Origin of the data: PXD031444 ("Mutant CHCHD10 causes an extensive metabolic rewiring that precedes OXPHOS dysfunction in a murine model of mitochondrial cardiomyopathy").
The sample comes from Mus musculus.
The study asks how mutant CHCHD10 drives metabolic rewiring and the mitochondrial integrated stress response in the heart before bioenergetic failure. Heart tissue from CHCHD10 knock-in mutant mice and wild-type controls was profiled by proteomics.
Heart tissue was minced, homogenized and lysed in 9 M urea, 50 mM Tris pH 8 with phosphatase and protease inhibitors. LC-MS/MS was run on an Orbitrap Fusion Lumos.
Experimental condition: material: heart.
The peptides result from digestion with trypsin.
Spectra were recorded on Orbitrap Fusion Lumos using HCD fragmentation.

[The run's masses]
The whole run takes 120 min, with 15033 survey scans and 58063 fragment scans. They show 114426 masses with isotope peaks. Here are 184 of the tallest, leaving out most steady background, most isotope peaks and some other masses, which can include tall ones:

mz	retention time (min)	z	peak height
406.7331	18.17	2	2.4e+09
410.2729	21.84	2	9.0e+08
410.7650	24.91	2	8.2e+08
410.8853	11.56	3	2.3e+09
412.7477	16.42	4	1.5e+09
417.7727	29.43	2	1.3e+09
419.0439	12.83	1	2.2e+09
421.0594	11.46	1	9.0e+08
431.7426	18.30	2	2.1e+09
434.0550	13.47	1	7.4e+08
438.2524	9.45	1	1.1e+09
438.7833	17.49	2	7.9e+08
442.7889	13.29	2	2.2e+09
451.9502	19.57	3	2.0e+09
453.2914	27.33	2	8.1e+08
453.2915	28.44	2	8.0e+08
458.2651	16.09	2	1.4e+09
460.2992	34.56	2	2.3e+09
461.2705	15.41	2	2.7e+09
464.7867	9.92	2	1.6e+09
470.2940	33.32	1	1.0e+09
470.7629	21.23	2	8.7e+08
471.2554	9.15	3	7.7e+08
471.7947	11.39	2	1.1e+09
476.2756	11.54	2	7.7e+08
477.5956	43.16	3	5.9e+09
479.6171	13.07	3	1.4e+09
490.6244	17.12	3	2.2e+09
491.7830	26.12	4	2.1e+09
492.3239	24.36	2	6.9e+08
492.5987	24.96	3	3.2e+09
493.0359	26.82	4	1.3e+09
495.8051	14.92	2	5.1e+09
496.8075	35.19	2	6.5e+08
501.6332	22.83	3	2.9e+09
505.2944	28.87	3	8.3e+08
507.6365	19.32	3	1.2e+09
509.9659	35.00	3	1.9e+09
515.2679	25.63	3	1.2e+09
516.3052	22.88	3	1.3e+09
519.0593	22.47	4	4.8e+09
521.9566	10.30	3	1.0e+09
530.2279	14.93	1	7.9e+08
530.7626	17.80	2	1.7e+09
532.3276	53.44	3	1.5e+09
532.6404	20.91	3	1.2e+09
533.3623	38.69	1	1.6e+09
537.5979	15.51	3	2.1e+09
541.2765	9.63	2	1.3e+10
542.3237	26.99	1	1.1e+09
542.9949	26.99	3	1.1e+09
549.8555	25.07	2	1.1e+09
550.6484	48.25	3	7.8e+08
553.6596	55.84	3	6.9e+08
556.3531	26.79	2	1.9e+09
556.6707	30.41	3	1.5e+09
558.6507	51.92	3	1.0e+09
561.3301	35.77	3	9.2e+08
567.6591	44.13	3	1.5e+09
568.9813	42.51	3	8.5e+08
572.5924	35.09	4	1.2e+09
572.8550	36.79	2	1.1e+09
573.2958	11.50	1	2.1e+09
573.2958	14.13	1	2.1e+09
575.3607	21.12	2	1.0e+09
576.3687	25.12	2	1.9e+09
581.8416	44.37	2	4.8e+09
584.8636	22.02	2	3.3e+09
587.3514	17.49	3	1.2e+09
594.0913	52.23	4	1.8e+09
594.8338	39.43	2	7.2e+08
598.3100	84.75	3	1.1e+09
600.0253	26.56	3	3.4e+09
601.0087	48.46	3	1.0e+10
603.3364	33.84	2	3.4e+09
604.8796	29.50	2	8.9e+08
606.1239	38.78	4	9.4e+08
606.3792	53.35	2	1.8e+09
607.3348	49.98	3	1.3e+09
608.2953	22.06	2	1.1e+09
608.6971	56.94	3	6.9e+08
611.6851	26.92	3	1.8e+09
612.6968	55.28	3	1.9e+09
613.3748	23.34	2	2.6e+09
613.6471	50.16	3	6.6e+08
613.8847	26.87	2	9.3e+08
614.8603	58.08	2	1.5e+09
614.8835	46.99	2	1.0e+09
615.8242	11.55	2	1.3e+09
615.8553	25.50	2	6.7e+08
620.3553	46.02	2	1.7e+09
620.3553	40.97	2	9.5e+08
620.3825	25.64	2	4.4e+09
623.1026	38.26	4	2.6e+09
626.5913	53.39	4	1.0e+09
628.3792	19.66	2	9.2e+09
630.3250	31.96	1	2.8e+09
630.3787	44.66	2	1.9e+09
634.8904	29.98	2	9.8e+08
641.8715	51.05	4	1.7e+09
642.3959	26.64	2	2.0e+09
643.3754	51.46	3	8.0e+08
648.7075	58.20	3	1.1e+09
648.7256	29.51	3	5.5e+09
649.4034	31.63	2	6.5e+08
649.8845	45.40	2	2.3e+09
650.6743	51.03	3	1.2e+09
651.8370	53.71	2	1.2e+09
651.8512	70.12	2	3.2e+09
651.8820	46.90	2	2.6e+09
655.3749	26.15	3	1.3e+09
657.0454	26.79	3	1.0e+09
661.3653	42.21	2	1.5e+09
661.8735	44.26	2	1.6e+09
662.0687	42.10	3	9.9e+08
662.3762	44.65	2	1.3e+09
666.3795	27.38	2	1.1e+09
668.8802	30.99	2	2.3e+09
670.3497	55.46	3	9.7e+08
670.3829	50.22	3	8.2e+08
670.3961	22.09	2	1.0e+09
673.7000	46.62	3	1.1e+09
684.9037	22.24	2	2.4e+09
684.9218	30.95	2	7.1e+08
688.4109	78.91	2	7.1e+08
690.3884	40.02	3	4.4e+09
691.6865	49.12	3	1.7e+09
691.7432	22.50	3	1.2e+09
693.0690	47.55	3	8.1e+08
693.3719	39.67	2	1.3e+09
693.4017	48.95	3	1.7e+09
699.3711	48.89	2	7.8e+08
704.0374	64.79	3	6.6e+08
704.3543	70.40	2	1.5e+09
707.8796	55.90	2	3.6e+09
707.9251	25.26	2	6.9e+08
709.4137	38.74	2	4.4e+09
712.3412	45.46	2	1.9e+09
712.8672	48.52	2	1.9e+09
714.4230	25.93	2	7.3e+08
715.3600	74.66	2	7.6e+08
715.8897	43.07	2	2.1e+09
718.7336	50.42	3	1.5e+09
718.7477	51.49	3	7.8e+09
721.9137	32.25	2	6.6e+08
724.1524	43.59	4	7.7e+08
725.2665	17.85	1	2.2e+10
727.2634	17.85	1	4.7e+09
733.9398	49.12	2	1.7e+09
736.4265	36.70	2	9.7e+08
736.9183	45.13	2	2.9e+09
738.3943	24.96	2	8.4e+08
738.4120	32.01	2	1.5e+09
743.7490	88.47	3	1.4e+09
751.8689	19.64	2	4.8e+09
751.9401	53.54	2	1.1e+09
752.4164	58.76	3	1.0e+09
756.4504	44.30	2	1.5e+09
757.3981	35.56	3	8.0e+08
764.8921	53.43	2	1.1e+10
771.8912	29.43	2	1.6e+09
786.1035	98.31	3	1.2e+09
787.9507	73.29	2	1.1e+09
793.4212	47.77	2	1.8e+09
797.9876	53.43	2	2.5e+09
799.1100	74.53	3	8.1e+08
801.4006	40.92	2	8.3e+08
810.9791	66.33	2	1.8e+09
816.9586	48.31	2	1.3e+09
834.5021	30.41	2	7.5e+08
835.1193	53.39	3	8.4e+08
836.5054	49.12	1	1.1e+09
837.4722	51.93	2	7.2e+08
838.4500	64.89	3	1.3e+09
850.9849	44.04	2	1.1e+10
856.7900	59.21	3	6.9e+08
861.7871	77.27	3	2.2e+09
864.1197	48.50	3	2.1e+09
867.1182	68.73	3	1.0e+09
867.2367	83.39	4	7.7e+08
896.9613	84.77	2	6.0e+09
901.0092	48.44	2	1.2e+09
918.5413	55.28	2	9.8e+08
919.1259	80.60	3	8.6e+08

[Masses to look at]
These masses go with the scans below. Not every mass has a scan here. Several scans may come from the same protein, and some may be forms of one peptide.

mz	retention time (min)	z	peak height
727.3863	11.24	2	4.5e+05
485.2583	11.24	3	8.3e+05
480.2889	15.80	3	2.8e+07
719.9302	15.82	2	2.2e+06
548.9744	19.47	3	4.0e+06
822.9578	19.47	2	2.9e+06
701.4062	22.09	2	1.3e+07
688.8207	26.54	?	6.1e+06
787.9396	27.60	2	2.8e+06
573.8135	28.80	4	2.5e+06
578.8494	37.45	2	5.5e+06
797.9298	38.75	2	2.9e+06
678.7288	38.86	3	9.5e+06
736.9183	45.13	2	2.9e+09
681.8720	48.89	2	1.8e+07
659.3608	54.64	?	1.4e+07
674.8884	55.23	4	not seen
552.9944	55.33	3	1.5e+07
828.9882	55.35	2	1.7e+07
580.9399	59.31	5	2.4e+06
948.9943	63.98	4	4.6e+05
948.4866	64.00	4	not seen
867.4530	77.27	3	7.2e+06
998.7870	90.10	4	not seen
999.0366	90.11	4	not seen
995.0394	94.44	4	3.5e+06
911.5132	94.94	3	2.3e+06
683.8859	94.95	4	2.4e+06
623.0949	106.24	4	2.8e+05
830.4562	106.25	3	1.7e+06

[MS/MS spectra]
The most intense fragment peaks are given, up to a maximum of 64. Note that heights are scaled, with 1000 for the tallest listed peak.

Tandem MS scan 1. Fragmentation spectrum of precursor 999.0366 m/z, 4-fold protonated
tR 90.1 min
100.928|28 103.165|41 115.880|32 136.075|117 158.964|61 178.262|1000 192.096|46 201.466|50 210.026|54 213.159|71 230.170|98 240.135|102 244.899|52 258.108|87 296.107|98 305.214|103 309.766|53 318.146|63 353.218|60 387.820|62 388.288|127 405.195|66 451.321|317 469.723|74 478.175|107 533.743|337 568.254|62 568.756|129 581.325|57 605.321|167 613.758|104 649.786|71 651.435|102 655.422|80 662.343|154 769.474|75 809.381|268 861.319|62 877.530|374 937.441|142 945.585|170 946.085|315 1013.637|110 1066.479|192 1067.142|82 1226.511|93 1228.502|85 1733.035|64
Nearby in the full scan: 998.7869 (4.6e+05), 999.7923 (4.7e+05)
Peak annotations: imm(Y) 136.075, PAA internal 240.135, intact tag 305.214, PAAI internal 353.218, y1 451.321, b3 605.321, y3 651.435, y6 2+ 655.422, b4 662.343, y8 2+ 769.474, b5 809.381, y5 877.530, b6 937.441, y12 2+ 945.585, y12 2+ iso1 946.085, b7 1066.479, b8 1226.511
Ranked matches:
1) (+304.21)-NDAGM(+15.99)QEC(+57.02)YATLSVLEPAAIVEK(+304.21)PESIK(+304.21) selected as M+1 | 90%
Source protein: Titin (Ttn, A2ASS6)

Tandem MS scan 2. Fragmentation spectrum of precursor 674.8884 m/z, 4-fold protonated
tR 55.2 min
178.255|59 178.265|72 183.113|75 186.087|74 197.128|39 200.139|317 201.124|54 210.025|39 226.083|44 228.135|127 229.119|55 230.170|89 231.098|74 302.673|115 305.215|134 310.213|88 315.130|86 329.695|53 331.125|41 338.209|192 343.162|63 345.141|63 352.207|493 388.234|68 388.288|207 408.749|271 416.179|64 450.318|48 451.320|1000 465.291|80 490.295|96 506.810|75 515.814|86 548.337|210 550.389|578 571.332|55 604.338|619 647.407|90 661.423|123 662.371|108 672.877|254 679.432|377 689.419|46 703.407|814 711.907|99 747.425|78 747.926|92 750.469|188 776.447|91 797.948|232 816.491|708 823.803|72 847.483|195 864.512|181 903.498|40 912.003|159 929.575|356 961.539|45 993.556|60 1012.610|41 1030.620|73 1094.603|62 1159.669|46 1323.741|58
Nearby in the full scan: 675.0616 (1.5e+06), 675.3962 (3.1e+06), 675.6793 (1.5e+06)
Peak annotations: a2 200.139, b2 228.135, intact tag 305.215, b3 343.162, b4 2+ 388.234, y4-NH3 2+ 408.749, DK(+304.21)V internal 647.407, IDK(+304.21) internal 661.423, y8 2+ 662.371, y9 2+ 711.907, y10 2+ 747.425, y10 2+ iso1 747.926, DK(+304.21)VE internal 776.447, y11 2+ 797.948, y4-NH3 816.491, y16 3+ 823.803, y12 2+ 847.483, y13-NH3 2+ 903.498, y13 2+ 912.003, y14 2+ 961.539, y8 1323.741
Ranked matches:
1) NIDK(+304.21)VEVTAVNFTQEPK(+304.21)R | 99%
Source protein: Titin (Ttn, A2ASS6)

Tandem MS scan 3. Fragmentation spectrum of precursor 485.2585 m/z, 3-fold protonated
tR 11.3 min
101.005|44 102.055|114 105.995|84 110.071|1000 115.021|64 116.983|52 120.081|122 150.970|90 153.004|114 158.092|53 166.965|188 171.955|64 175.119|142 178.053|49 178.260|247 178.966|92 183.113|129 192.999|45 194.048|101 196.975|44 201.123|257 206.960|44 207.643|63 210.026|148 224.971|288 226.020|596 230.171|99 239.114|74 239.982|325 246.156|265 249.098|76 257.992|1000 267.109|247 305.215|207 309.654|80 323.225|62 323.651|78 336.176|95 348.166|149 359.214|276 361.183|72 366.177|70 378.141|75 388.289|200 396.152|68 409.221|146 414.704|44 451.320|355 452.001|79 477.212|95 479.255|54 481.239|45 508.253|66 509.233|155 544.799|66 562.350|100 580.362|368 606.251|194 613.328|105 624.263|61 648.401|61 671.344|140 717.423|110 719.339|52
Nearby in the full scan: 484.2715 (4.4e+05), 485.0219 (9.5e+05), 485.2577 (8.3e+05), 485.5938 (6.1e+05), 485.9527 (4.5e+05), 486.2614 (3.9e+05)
Peak annotations: a1 102.055, imm(H) 110.071, a2 201.123, intact tag 305.215, b3-H2O 348.166, y3 2+ 359.214, b3 366.177, HEE-H2O internal 378.141, HEE internal 396.152, y7 3+ 409.221, y1 451.320, b4-H2O 477.212, precursor-H2O 3+ 479.255, HEEL internal 509.233, y6 2+ 544.799, y2-H2O 562.350, y2 580.362, b5-H2O 606.251, y7 2+ 613.328, b5 624.263, y3 717.423, b6-H2O 719.339
Ranked matches:
1) EVHEELHEK(+304.21) | 99%
Source protein: Titin (Ttn, A2ASS6)

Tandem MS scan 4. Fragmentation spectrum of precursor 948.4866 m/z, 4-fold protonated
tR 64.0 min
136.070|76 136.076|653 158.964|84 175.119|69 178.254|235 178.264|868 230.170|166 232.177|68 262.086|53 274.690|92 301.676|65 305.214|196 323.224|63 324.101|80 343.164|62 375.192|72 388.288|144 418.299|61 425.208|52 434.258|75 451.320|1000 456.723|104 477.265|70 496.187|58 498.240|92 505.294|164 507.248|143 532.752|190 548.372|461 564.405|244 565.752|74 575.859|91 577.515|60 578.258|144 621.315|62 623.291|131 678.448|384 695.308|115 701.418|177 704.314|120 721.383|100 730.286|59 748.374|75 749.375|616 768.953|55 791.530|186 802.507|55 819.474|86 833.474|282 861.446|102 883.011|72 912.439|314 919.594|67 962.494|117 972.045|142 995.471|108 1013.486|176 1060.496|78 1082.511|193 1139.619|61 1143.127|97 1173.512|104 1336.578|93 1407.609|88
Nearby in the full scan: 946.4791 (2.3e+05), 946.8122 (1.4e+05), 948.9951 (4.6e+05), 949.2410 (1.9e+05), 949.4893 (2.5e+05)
Peak annotations: imm(Y) 136.076, TC(+57.02) internal 262.086, intact tag 305.214, C(+57.02)Y internal 324.101, VNE internal 343.164, y1 451.320, b2 477.265, TC(+57.02)YA internal 496.187, y2 564.405, b4 621.315, y3 678.448, a5 721.383, b5 749.375, y4 791.530, b6 912.439, y5 919.594, y12 2+ 972.045, b7-H2O 995.471, b7 1013.486, y15 2+ 1143.127, b8 1173.512, b9 1336.578, b10 1407.609
Ranked matches:
1) (+304.21)-GDSGQYTC(+57.02)YAVNEVGK(+304.21)DSC(+57.02)TAQLNIK(+304.21) | 99%
Source protein: Titin (Ttn, A2ASS6)

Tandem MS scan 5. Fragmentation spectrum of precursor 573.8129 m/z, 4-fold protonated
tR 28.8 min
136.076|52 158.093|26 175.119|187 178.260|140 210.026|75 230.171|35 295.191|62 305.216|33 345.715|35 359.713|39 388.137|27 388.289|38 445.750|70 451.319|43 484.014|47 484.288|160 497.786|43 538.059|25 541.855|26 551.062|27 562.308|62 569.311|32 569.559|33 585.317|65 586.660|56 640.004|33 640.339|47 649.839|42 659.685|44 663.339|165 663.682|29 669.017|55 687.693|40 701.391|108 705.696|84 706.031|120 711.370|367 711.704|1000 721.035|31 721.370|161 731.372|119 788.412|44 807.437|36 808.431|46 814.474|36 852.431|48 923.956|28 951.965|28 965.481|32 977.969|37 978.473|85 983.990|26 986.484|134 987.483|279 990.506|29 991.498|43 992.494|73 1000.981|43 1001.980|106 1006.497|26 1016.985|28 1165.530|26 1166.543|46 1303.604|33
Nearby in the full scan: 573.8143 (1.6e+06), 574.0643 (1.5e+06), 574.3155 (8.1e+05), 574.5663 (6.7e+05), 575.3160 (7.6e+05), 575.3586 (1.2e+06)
Peak annotations: imm(Y) 136.076, y1-NH3 158.093, y1 175.119, b3 2+ 295.191, intact tag 305.216, b4 2+ 359.713, y5 2+ 484.288, b6 2+ 497.786, b7 2+ 562.308, precursor-H2O 4+ 569.311, precursor-NH3 4+ 569.559, y7 2+ 585.317, b10 3+ 586.660, b11 3+ 640.004, b11 3+ iso1 640.339, y8 2+ 649.839, b9 2+ 663.339, b12 3+ 669.017, b4-NH3 701.391, y9 2+ 731.372, b5-NH3 814.474, y11 2+ 852.431
Ranked matches:
1) (+304.21)-AGREIYESDK(+304.21)C(+57.02)SIR | 99%
Source protein: Titin (Ttn, A2ASS6)

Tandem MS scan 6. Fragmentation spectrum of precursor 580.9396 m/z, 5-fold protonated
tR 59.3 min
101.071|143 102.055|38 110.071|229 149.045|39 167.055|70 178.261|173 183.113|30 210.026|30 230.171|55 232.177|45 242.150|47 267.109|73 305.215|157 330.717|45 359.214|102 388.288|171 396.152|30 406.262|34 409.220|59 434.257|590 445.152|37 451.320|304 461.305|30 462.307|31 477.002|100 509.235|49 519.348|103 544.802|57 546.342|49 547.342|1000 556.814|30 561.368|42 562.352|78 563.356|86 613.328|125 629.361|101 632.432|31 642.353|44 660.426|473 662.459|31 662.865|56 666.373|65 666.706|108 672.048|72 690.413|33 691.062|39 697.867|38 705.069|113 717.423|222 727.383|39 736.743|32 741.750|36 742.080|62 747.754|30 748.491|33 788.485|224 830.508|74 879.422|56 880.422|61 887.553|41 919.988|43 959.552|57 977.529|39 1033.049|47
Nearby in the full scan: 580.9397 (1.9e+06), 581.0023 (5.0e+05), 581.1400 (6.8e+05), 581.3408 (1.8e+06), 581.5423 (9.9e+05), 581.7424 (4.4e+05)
Compared with scan 3, the neutral mass is about 1446.91 Da heavier. The peaks in common include that scan's y1, y3, y3 2+, y6 2+, y7 2+ and y7 3+.
Peak annotations: imm(Q) 101.071, imm(E) 102.055, imm(H) 110.071, IQ internal 242.150, HE internal 267.109, intact tag 305.215, y3 2+ 359.214, HEE internal 396.152, a1 406.262, y7 3+ 409.220, b1 434.257, y1 451.320, HEEL internal 509.235, a2 519.348, y6 2+ 544.802, b2 547.342, QK(+304.21) internal 561.368, y2-H2O 562.352, y7 2+ 613.328, y10 3+ 629.361, a3 632.432, b3 660.426, y8 2+ 662.865, y11 3+ 672.048, QK(+304.21)E internal 690.413, b12 3+ 691.062, y12 3+ 705.069, y3 717.423, y9 2+ 727.383, y13 3+ 747.754, b4 788.485, y4 830.508, b5 887.553, y5 959.552
Ranked matches:
1) (+304.21)-EIIQVQK(+304.21)EVHEELHEK(+304.21) | 99%
Source protein: Titin (Ttn, A2ASS6)

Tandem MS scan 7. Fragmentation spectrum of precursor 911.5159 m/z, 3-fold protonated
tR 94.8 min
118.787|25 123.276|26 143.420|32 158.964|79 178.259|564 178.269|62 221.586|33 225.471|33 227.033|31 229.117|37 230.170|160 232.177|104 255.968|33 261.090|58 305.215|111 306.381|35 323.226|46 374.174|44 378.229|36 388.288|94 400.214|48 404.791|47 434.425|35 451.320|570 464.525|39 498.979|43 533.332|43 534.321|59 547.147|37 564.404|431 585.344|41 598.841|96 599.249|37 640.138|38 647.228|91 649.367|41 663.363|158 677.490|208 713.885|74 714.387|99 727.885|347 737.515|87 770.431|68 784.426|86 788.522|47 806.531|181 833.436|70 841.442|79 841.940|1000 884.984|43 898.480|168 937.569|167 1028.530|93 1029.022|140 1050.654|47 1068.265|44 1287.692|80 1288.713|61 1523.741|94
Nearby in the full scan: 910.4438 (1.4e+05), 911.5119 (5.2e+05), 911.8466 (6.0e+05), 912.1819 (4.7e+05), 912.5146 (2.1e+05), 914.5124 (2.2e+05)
Peak annotations: ID internal 229.117, ME internal 261.090, intact tag 305.215, IME internal 374.174, y1 451.320, b5 2+ 534.321, y2 564.404, b6 2+ 598.841, b7 2+ 663.363, y3 677.490, b8 2+ 727.885, b1 737.515, b9 2+ 784.426, y4-H2O 788.522, y4 806.531, b10 2+ 841.940, b11 2+ 898.480, y5 937.569, b13 2+ 1028.530, y6 1050.654
Ranked matches:
1) (+304.21)-K(+304.21)GSGEEEEIDIMELLK(+304.21) | 99%
Source protein: Titin (Ttn, A2ASS6)

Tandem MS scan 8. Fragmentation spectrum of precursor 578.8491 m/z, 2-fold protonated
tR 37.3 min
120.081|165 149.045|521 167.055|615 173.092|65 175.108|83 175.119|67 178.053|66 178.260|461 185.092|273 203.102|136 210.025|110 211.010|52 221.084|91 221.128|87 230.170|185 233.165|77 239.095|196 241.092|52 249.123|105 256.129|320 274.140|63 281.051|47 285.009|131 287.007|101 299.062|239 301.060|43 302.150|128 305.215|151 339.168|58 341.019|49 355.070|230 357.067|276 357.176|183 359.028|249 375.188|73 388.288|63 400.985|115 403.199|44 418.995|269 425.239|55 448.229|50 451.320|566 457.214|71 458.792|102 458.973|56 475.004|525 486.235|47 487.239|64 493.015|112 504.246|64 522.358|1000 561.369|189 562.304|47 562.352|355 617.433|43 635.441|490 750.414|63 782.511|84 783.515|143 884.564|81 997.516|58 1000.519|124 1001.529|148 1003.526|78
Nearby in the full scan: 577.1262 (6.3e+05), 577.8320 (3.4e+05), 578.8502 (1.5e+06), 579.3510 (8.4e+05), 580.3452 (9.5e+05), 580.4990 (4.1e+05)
Peak annotations: imm(F) 120.081, a2 175.108, b2-H2O 185.092, b2 203.102, b3-H2O 256.129, b3 274.140, intact tag 305.215, b4-H2O 357.176, b4 375.188, y1 451.320, b5-H2O 504.246, y2 522.358, y3-H2O 617.433, y3 635.441, y4 782.511
Ranked matches:
1) TTATFIAK(+304.21) | 99%
Source protein: Titin (Ttn, A2ASS6)

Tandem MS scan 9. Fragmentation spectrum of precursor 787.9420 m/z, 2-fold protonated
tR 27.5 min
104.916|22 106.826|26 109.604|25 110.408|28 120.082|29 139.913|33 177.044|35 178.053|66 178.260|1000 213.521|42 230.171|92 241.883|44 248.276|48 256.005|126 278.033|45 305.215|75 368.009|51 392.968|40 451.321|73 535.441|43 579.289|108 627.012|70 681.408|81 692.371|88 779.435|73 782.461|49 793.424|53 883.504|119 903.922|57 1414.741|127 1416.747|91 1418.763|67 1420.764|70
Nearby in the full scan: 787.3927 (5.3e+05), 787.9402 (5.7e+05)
Peak annotations: intact tag 305.215, y1 451.321, b2 579.289, y3 681.408, b3 692.371, precursor-NH3 2+ 779.435, y4 782.461, b4 793.424, y5 883.504
Ranked matches:
1) (+304.21)-C(+57.02)NITTTEK(+304.21) | 99%
Source protein: Titin (Ttn, A2ASS6)

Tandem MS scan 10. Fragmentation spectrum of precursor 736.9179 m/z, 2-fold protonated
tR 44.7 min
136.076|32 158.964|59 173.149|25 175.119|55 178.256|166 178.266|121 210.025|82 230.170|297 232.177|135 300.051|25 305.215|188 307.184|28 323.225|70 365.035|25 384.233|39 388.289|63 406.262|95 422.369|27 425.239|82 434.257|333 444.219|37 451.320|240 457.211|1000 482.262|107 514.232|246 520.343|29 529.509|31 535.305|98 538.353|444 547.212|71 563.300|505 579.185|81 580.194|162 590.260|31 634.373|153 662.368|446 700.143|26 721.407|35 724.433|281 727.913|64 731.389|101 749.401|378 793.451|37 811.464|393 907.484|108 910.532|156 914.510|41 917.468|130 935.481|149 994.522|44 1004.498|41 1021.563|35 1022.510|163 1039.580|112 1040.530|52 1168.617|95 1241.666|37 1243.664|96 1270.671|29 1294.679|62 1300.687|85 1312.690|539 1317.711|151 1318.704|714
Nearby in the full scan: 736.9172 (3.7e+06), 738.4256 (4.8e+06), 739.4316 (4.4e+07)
Peak annotations: intact tag 305.215, a1 406.262, b1 434.257, y1 451.320, y2-H2O 520.343, a2 535.305, y2 538.353, b2 563.300, a3 634.373, b3 662.368, a4 721.407, y3 724.433, precursor-H2O 2+ 727.913, b4-H2O 731.389, b4 749.401, y4-H2O 793.451, y4 811.464, a5 907.484, y5 910.532, b5-H2O 917.468, b5 935.481, a6 994.522, b6-H2O 1004.498, y6-H2O 1021.563, b6 1022.510, y6 1039.580
Ranked matches:
1) (+304.21)-EEVSWSK(+304.21) | 99%
Source protein: Titin (Ttn, A2ASS6) (or a close relative)

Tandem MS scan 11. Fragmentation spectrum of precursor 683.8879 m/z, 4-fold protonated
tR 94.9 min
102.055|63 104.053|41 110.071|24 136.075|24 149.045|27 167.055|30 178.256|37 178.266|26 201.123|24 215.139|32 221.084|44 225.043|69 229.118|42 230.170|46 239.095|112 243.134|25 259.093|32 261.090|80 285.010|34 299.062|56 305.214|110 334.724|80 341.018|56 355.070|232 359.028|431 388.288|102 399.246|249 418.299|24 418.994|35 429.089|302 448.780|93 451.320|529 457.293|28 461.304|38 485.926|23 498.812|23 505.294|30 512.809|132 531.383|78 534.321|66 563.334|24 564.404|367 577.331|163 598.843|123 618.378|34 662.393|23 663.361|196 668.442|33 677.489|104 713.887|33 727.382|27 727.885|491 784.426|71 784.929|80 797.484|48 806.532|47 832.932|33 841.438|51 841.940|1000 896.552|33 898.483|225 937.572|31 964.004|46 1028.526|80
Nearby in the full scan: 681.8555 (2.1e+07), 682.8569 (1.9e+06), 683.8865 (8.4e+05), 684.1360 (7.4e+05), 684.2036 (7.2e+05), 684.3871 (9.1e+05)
The same neutral mass as scan 7, at another charge and at about the same time. Shared peaks include that scan's b10 2+, b11 2+, b13 2+, y1, y2, y3, y4 and y5.
Peak annotations: imm(E) 102.055, imm(M) 104.053, ID-CO internal 201.123, EI-CO internal 215.139, ID internal 229.118, EI internal 243.134, EE internal 259.093, ME internal 261.090, intact tag 305.214, y1 451.320, b5 2+ 534.321, y2 564.404, b6 2+ 598.843, b7 2+ 663.361, y3 677.489, b8 2+ 727.885, b9 2+ 784.426, b9 2+ iso1 784.929, y4 806.532, b10-H2O 2+ 832.932, b10 2+ 841.940, b11 2+ 898.483, y5 937.572, b12 2+ 964.004, b13 2+ 1028.526
Ranked matches:
1) (+304.21)-K(+304.21)GSGEEEEIDIMELLK(+304.21) | 99%
Source protein: Titin (Ttn, A2ASS6)

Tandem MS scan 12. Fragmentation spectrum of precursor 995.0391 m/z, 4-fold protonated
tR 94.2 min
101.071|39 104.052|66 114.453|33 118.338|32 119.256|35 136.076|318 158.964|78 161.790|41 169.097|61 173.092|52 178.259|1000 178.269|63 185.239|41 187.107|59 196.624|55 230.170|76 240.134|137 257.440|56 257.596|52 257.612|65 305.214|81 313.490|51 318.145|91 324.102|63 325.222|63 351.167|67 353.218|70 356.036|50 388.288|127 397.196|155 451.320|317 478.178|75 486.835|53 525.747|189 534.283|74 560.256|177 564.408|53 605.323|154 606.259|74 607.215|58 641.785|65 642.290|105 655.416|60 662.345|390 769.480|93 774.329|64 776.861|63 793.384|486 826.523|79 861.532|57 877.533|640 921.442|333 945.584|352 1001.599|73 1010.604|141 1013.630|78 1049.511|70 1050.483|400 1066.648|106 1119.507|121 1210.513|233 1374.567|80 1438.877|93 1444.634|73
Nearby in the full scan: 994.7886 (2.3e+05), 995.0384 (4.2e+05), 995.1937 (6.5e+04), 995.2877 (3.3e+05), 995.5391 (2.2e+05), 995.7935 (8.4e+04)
Peak annotations: imm(Q) 101.071, imm(M) 104.052, imm(Y) 136.076, PA internal 169.097, AT internal 173.092, SV internal 187.107, PAA internal 240.134, intact tag 305.214, C(+57.02)Y internal 324.102, PAAI internal 353.218, y1 451.320, b2 534.283, y2 564.408, b3 605.323, y6 2+ 655.416, b4 662.345, y8 2+ 769.480, b5 793.384, y10 2+ 861.532, y5 877.533, b6 921.442, y12 2+ 945.584, y13-NH3 2+ 1001.599, b7 1050.483, y14 2+ 1066.648, b8 1210.513, y7 1438.877, b10 1444.634
Ranked matches:
1) (+304.21)-NDAGMQEC(+57.02)YATLSVLEPAAIVEK(+304.21)PESIK(+304.21) selected as M+1 | 99%
Source protein: Titin (Ttn, A2ASS6)

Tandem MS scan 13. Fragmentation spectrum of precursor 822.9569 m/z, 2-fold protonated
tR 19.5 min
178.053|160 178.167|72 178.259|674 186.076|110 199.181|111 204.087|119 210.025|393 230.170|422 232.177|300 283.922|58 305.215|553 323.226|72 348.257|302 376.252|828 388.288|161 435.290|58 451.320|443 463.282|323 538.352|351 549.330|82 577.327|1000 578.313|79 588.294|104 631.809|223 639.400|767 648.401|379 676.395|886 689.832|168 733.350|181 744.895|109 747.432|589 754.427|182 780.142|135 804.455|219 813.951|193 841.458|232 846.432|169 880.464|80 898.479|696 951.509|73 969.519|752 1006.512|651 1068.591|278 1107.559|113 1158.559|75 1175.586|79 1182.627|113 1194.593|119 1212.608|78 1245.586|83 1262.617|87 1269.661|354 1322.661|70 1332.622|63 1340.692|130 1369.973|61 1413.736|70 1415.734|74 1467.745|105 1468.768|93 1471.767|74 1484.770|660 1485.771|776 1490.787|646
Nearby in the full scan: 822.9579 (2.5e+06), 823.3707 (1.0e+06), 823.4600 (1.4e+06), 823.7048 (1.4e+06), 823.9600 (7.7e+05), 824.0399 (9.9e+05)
Peak annotations: intact tag 305.215, a1 348.257, b1 376.252, a2 435.290, y1 451.320, b2 463.282, y2 538.352, a3 549.330, b3 577.327, y3 639.400, a4 648.401, b4 676.395, b5 747.432, y4 754.427, b6 804.455, precursor-H2O 2+ 813.951, y5 841.458, y6-H2O 880.464, y6 898.479, y7-H2O 951.509, y7 969.519, b8 1006.512, y8 1068.591, b9 1107.559, y9 1182.627, b10 1194.593, y10 1269.661
Ranked matches:
1) (+304.21)-ASNVAGSDTSK(+304.21) | 99%
Source protein: Titin (Ttn, A2ASS6)

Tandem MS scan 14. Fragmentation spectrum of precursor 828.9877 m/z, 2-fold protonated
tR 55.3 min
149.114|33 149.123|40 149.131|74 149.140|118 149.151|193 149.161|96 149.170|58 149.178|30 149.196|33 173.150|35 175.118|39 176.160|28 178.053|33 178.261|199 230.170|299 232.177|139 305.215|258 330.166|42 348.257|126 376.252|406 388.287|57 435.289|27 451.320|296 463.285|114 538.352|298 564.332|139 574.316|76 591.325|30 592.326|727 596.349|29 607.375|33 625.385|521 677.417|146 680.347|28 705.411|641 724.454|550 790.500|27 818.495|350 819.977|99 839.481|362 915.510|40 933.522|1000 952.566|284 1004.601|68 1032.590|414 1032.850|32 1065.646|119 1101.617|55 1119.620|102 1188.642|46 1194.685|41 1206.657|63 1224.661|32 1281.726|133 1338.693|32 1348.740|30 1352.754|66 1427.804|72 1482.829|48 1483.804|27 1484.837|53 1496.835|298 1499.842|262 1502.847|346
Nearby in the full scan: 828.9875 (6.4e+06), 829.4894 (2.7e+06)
Peak annotations: intact tag 305.215, SEI internal 330.166, a1 348.257, b1 376.252, a2 435.289, y1 451.320, b2 463.285, y2 538.352, a3 564.332, b3-H2O 574.316, b3 592.326, y3-H2O 607.375, y3 625.385, a4 677.417, b4 705.411, y4 724.454, a5 790.500, b5 818.495, precursor-H2O 2+ 819.977, y5 839.481, b6-H2O 915.510, b6 933.522, y6 952.566, a7 1004.601, b7 1032.590, y7 1065.646, b8-H2O 1101.617, b8 1119.620, b9-H2O 1188.642, y8 1194.685, b9 1206.657, y9 1281.726
Ranked matches:
1) (+304.21)-ASEIIDVSSK(+304.21) | 99%
Source protein: Titin (Ttn, A2ASS6)

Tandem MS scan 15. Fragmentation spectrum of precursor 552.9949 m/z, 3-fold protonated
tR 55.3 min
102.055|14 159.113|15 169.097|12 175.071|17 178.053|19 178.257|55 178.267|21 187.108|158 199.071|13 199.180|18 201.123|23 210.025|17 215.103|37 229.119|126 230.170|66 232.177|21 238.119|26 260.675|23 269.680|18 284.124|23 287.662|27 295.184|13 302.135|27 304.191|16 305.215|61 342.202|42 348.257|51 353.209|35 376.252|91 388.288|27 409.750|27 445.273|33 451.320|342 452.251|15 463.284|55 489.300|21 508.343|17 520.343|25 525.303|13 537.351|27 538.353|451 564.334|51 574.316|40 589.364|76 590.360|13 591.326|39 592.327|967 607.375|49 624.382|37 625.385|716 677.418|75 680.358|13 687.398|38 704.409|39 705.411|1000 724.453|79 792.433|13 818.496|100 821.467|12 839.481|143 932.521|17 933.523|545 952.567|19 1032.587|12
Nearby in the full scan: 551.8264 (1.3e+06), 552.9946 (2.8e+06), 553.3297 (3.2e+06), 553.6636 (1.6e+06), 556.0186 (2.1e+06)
Same neutral mass as scan 14, at another charge and at about the same time. Recurring here: that scan's b6, b7, y1, y2, y3, y4, y5 and y6.
Peak annotations: imm(E) 102.055, VS-CO internal 159.113, VS-H2O internal 169.097, SS internal 175.071, VS internal 187.108, ID-CO internal 201.123, DV internal 215.103, ID internal 229.119, y2-H2O 2+ 260.675, y2 2+ 269.680, DVS-H2O internal 284.124, DVS internal 302.135, y3-H2O 2+ 304.191, intact tag 305.215, IID internal 342.202, a1 348.257, b1 376.252, b2-H2O 445.273, y1 451.320, b2 463.284, y2-H2O 520.343, y2 538.353, a3 564.334, b3-H2O 574.316, b3 592.327, y3-H2O 607.375, y3 625.385, a4 677.418, b4-H2O 687.398, b4 705.411, y4 724.453, b5 818.496, y5-H2O 821.467, y5 839.481, b6 933.523, y6 952.567, b7 1032.587
Ranked matches:
1) (+304.21)-ASEIIDVSSK(+304.21) | 99%
Source protein: Titin (Ttn, A2ASS6)

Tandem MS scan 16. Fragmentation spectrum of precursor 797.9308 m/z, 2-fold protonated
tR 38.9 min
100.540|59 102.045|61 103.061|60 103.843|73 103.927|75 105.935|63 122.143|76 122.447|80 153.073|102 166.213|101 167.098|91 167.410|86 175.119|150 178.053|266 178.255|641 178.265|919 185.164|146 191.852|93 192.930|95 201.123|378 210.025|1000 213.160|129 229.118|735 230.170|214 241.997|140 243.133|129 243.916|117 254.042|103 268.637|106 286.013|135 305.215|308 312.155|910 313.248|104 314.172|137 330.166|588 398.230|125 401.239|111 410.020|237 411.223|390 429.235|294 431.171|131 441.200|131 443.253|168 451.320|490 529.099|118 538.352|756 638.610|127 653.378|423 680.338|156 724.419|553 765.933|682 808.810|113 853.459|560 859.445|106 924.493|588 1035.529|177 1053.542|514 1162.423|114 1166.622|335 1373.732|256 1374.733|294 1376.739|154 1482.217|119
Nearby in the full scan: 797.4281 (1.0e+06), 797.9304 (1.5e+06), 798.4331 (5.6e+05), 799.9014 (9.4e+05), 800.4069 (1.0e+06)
Peak annotations: VI-CO internal 185.164, a2 201.123, VI internal 213.160, b2 229.118, IE internal 243.133, intact tag 305.215, b3-H2O 312.155, IEA internal 314.172, b3 330.166, a4 401.239, b4-H2O 411.223, b4 429.235, ETVI internal 443.253, y1 451.320, y2 538.352, y3 653.378, y4 724.419, y5 853.459, y6 924.493, y7-H2O 1035.529, y7 1053.542, y8 1166.622
Ranked matches:
1) VETVIEAEADSK(+304.21) | 99%
Source protein: Titin (Ttn, A2ASS6)

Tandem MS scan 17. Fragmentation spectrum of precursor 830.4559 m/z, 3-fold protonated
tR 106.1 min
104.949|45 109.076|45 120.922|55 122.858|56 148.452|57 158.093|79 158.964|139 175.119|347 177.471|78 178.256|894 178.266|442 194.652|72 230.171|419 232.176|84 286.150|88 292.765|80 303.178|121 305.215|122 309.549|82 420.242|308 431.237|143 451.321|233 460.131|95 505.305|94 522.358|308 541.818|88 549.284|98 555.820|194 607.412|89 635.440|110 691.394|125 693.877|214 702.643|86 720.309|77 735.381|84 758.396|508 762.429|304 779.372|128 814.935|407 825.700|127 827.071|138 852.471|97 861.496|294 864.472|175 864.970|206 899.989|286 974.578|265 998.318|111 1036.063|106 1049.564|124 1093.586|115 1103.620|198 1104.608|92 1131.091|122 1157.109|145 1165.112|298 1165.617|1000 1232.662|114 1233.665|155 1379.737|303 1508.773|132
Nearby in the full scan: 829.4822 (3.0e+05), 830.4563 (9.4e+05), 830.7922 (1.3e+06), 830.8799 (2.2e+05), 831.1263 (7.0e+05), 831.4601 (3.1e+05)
Peak annotations: y1-NH3 158.093, y1 175.119, y2-NH3 286.150, y2 303.178, intact tag 305.215, b1 420.242, y3 431.237, b2 549.284, b4 2+ 555.820, y5 691.394, b6 2+ 693.877, b7 2+ 758.396, y6 762.429, b8 2+ 814.935, y7 861.496, b9 2+ 864.472, b9 2+ iso1 864.970, b10 2+ 899.989, y8 974.578, y9 1103.620, y10 1232.662, y10 iso1 1233.665, y11 1379.737, y12 1508.773
Ranked matches:
1) (+304.21)-DEK(+304.21)EFEELVAFIQQR | 99%
Source protein: Titin (Ttn, A2ASS6)

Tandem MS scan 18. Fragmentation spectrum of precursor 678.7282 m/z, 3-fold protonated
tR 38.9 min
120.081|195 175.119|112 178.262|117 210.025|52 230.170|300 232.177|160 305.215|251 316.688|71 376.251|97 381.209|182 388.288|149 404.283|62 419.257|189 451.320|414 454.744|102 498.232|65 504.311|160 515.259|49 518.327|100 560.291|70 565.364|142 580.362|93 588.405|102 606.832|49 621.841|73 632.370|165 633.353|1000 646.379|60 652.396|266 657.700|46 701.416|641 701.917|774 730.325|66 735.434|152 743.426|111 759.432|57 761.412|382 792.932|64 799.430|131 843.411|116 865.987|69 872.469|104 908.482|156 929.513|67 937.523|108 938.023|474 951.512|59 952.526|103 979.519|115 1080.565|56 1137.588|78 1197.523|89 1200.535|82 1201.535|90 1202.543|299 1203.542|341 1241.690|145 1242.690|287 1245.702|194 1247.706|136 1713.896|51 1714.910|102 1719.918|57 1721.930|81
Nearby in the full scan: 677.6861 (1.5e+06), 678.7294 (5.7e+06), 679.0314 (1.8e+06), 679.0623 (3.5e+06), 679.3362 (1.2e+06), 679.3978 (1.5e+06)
Peak annotations: intact tag 305.215, b1 419.257, y1 451.320, b2 518.327, y2 580.362, b3 633.353, b6 2+ 646.379, y6 2+ 701.416, y6 2+ iso1 701.917, y3 743.426, y4 872.469, PK(+304.21)EYE internal 951.512
Ranked matches:
1) (+304.21)-NVDPK(+304.21)EYEK(+304.21) | 99%
Source protein: Titin (Ttn, A2ASS6)
Probably co-isolated: (+304.21)-AQQEFATGVM(+15.99)SNK(+304.21)/3 at m/z 679.03, with b2 504.311, y2 565.364, b3 632.370, y3 652.396, b4 761.412, y4 799.430, b5 908.482, b6 979.519, b7 1080.565, b8 1137.588

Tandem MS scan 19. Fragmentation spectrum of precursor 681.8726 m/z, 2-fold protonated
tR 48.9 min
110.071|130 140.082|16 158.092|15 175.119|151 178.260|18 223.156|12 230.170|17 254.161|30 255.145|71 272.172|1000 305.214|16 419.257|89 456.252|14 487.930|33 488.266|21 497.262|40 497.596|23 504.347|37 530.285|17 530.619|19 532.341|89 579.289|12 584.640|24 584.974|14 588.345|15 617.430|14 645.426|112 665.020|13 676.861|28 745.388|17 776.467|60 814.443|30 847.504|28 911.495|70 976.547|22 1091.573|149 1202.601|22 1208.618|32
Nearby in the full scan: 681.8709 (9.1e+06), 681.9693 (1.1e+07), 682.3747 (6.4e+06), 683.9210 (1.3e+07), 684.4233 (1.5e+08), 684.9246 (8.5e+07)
Peak annotations: y1-NH3 158.092, y1 175.119, y2-H2O 254.161, y2-NH3 255.145, y2 272.172, intact tag 305.214, b1 419.257, a2 504.347, b2 532.341, a3 617.430, b3 645.426, b4 776.467, b5 847.504, b6 976.547, b7 1091.573
Ranked matches:
1) (+304.21)-NILMAEDPR | 99%
Source protein: Titin (Ttn, A2ASS6)
Probably co-isolated: (+304.21)-GC(+57.02)GPEK(+304.21)DHVYLQLHHLPPEQLATR/5 at m/z 681.57, with b3 579.289, y5 588.345, y7 814.443, y8 911.495

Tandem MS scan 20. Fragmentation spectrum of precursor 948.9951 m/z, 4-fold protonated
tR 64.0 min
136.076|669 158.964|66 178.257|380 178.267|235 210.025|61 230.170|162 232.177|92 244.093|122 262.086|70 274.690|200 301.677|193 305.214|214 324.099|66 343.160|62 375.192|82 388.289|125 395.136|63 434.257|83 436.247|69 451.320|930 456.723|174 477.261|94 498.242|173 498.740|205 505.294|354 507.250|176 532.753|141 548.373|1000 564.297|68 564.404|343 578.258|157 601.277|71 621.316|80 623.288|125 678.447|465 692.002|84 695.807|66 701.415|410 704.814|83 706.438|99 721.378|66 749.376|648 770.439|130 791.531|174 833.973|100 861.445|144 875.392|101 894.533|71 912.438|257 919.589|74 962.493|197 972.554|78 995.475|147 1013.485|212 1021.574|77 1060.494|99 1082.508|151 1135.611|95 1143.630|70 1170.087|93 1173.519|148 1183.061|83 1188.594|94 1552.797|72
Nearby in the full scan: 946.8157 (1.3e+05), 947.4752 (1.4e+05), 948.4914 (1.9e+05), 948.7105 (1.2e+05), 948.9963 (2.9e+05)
Peak annotations: imm(Y) 136.076, intact tag 305.214, VNE internal 343.160, C(+57.02)YA internal 395.136, y1 451.320, b2 477.261, b3 564.297, y2 564.404, b4 621.316, y3 678.447, a5 721.378, b5 749.376, y4 791.531, b6 912.438, y5 919.589, b7-H2O 995.475, b7 1013.485, y13 2+ 1021.574, b8 1173.519
Ranked matches:
1) (+304.21)-GDSGQYTC(+57.02)YAVNEVGK(+304.21)DSC(+57.02)TAQLNIK(+304.21) selected as M+2 | 85%
Source protein: Titin (Ttn, A2ASS6)

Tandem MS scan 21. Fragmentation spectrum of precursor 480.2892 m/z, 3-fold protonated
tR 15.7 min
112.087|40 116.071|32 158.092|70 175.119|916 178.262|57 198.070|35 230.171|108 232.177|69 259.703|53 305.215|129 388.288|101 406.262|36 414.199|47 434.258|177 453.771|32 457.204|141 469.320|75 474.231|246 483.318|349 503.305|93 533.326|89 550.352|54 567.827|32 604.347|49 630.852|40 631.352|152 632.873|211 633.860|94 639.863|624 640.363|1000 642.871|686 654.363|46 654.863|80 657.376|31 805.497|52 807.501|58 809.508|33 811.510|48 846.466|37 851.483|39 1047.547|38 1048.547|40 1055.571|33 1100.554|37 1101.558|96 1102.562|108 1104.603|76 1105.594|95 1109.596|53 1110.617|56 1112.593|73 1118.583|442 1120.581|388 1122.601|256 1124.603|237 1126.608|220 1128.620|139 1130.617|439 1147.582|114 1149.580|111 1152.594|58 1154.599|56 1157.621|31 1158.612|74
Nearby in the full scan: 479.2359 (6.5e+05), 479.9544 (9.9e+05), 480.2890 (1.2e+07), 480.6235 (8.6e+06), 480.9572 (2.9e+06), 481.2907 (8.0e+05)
Peak annotations: imm(R-NH3) 112.087, y1-NH3 158.092, y1 175.119, intact tag 305.215, a1 406.262, b1 434.258, y5 2+ 453.771, y4-NH3 457.204, y4 474.231, b3 2+ 483.318, y6 2+ 503.305, b2 533.326, b6 2+ 632.873
Ranked matches:
1) (+304.21)-EVK(+304.21)PSDR | 95%
Source protein: Titin (Ttn, A2ASS6)

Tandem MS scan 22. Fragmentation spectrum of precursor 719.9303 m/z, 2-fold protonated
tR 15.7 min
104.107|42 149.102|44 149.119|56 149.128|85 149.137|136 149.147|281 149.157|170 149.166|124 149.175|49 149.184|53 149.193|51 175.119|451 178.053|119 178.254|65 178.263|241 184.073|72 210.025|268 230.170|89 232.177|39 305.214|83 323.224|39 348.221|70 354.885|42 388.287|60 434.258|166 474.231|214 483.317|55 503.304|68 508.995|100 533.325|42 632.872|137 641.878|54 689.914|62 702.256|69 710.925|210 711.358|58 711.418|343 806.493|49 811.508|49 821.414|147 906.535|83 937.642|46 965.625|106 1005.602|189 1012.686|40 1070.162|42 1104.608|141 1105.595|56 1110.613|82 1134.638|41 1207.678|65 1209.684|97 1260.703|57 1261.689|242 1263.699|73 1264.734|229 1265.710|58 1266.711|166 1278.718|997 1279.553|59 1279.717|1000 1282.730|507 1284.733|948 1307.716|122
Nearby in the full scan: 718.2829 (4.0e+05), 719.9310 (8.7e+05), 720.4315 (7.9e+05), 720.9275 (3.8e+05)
Same neutral mass as scan 21, in a different charge state and at about the same time. The peaks in common include that scan's b1, b2, b6 2+, y1, y4 and y6 2+.
Peak annotations: y1 175.119, intact tag 305.214, b1 434.258, y4 474.231, y6 2+ 503.304, b2 533.325, b6 2+ 632.872, precursor-H2O 2+ 710.925, precursor-NH3 2+ 711.418, y5 906.535, b3 965.625, y6 1005.602, b6 1264.734
Ranked matches:
1) (+304.21)-EVK(+304.21)PSDR | 80%
Source protein: Titin (Ttn, A2ASS6), if the peptide is right

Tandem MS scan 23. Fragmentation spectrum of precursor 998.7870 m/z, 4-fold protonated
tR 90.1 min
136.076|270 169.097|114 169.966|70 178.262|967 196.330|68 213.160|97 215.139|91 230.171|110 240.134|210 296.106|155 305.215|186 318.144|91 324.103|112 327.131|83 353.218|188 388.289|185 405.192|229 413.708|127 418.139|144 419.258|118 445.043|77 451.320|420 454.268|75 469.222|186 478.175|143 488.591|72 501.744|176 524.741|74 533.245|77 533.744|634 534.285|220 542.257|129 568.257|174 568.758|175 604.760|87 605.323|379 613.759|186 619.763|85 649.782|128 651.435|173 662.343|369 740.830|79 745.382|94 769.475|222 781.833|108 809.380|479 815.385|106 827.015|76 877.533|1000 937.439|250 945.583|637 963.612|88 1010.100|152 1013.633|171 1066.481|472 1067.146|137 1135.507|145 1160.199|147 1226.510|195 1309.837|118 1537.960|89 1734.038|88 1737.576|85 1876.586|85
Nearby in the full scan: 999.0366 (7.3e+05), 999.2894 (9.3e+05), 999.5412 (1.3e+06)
Peak annotations: imm(Y) 136.076, PA internal 169.097, VL internal 213.160, TL internal 215.139, PAA internal 240.134, C(+57.02)Y-CO internal 296.106, intact tag 305.215, C(+57.02)Y internal 324.103, PAAI internal 353.218, QEC(+57.02) internal 418.139, b1 419.258, y1 451.320, b2 534.285, b3 605.323, y3 651.435, b4 662.343, b5-CH4SO 745.382, y8 2+ 769.475, b5 809.380, y5 877.533, b6 937.439, y12 2+ 945.583, y13 2+ 1010.100, b7 1066.481, b8 1226.510, y6 1309.837
Ranked matches:
1) (+304.21)-NDAGM(+15.99)QEC(+57.02)YATLSVLEPAAIVEK(+304.21)PESIK(+304.21) | 99%
Source protein: Titin (Ttn, A2ASS6)

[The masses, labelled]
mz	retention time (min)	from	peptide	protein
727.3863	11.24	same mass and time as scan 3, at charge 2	EVHEELHEK(+304.21)	Ttn
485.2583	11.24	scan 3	EVHEELHEK(+304.21)	Ttn
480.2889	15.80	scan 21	(+304.21)-EVK(+304.21)PSDR	Ttn
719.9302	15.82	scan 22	(+304.21)-EVK(+304.21)PSDR (uncertain)	Ttn, if the peptide is right
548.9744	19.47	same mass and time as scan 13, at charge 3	(+304.21)-ASNVAGSDTSK(+304.21)	Ttn
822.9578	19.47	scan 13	(+304.21)-ASNVAGSDTSK(+304.21)	Ttn
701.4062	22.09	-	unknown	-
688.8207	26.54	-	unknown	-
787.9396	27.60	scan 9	(+304.21)-C(+57.02)NITTTEK(+304.21)	Ttn
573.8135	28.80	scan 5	(+304.21)-AGREIYESDK(+304.21)C(+57.02)SIR	Ttn
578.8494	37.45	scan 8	TTATFIAK(+304.21)	Ttn
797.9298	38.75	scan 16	VETVIEAEADSK(+304.21)	Ttn
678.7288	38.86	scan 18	(+304.21)-NVDPK(+304.21)EYEK(+304.21)	Ttn
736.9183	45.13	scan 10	(+304.21)-EEVSWSK(+304.21)	Ttn (or a close relative)
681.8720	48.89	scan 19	(+304.21)-NILMAEDPR	Ttn
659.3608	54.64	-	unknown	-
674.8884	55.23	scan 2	NIDK(+304.21)VEVTAVNFTQEPK(+304.21)R	Ttn
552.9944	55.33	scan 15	(+304.21)-ASEIIDVSSK(+304.21)	Ttn
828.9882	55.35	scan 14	(+304.21)-ASEIIDVSSK(+304.21)	Ttn
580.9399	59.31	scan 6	(+304.21)-EIIQVQK(+304.21)EVHEELHEK(+304.21)	Ttn
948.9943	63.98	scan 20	(+304.21)-GDSGQYTC(+57.02)YAVNEVGK(+304.21)DSC(+57.02)TAQLNIK(+304.21) selected as M+2	Ttn
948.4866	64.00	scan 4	(+304.21)-GDSGQYTC(+57.02)YAVNEVGK(+304.21)DSC(+57.02)TAQLNIK(+304.21)	Ttn
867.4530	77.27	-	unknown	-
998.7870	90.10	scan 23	(+304.21)-NDAGM(+15.99)QEC(+57.02)YATLSVLEPAAIVEK(+304.21)PESIK(+304.21)	Ttn
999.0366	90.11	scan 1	(+304.21)-NDAGM(+15.99)QEC(+57.02)YATLSVLEPAAIVEK(+304.21)PESIK(+304.21) selected as M+1	Ttn
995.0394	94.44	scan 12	(+304.21)-NDAGMQEC(+57.02)YATLSVLEPAAIVEK(+304.21)PESIK(+304.21) selected as M+1	Ttn
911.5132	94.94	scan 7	(+304.21)-K(+304.21)GSGEEEEIDIMELLK(+304.21)	Ttn
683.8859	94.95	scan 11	(+304.21)-K(+304.21)GSGEEEEIDIMELLK(+304.21)	Ttn
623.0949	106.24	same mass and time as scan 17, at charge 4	(+304.21)-DEK(+304.21)EFEELVAFIQQR	Ttn
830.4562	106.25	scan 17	(+304.21)-DEK(+304.21)EFEELVAFIQQR	Ttn

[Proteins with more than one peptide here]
- Scans 1, 2, 3, 4, 5, 6, 7, 8, 9, 10, 11, 12, 13, 14, 15, 16, 17, 18, 19, 20, 21 and 23: 17 peptides of Titin (Ttn, A2ASS6). These scans cover residues 4085-4102, 4150-4158, 4180-4191, 4197-4203, 4380-4393, 8457-8484, 8802-8809, 9106-9131, 9273-9279, 9308-9318, 9357-9364, 9457-9481, 9523-9537, 9912-9921 and 10035-10050 of its 35213 residues. 1 of the peptides could also come from a close relative. Scan 22 may belong here too.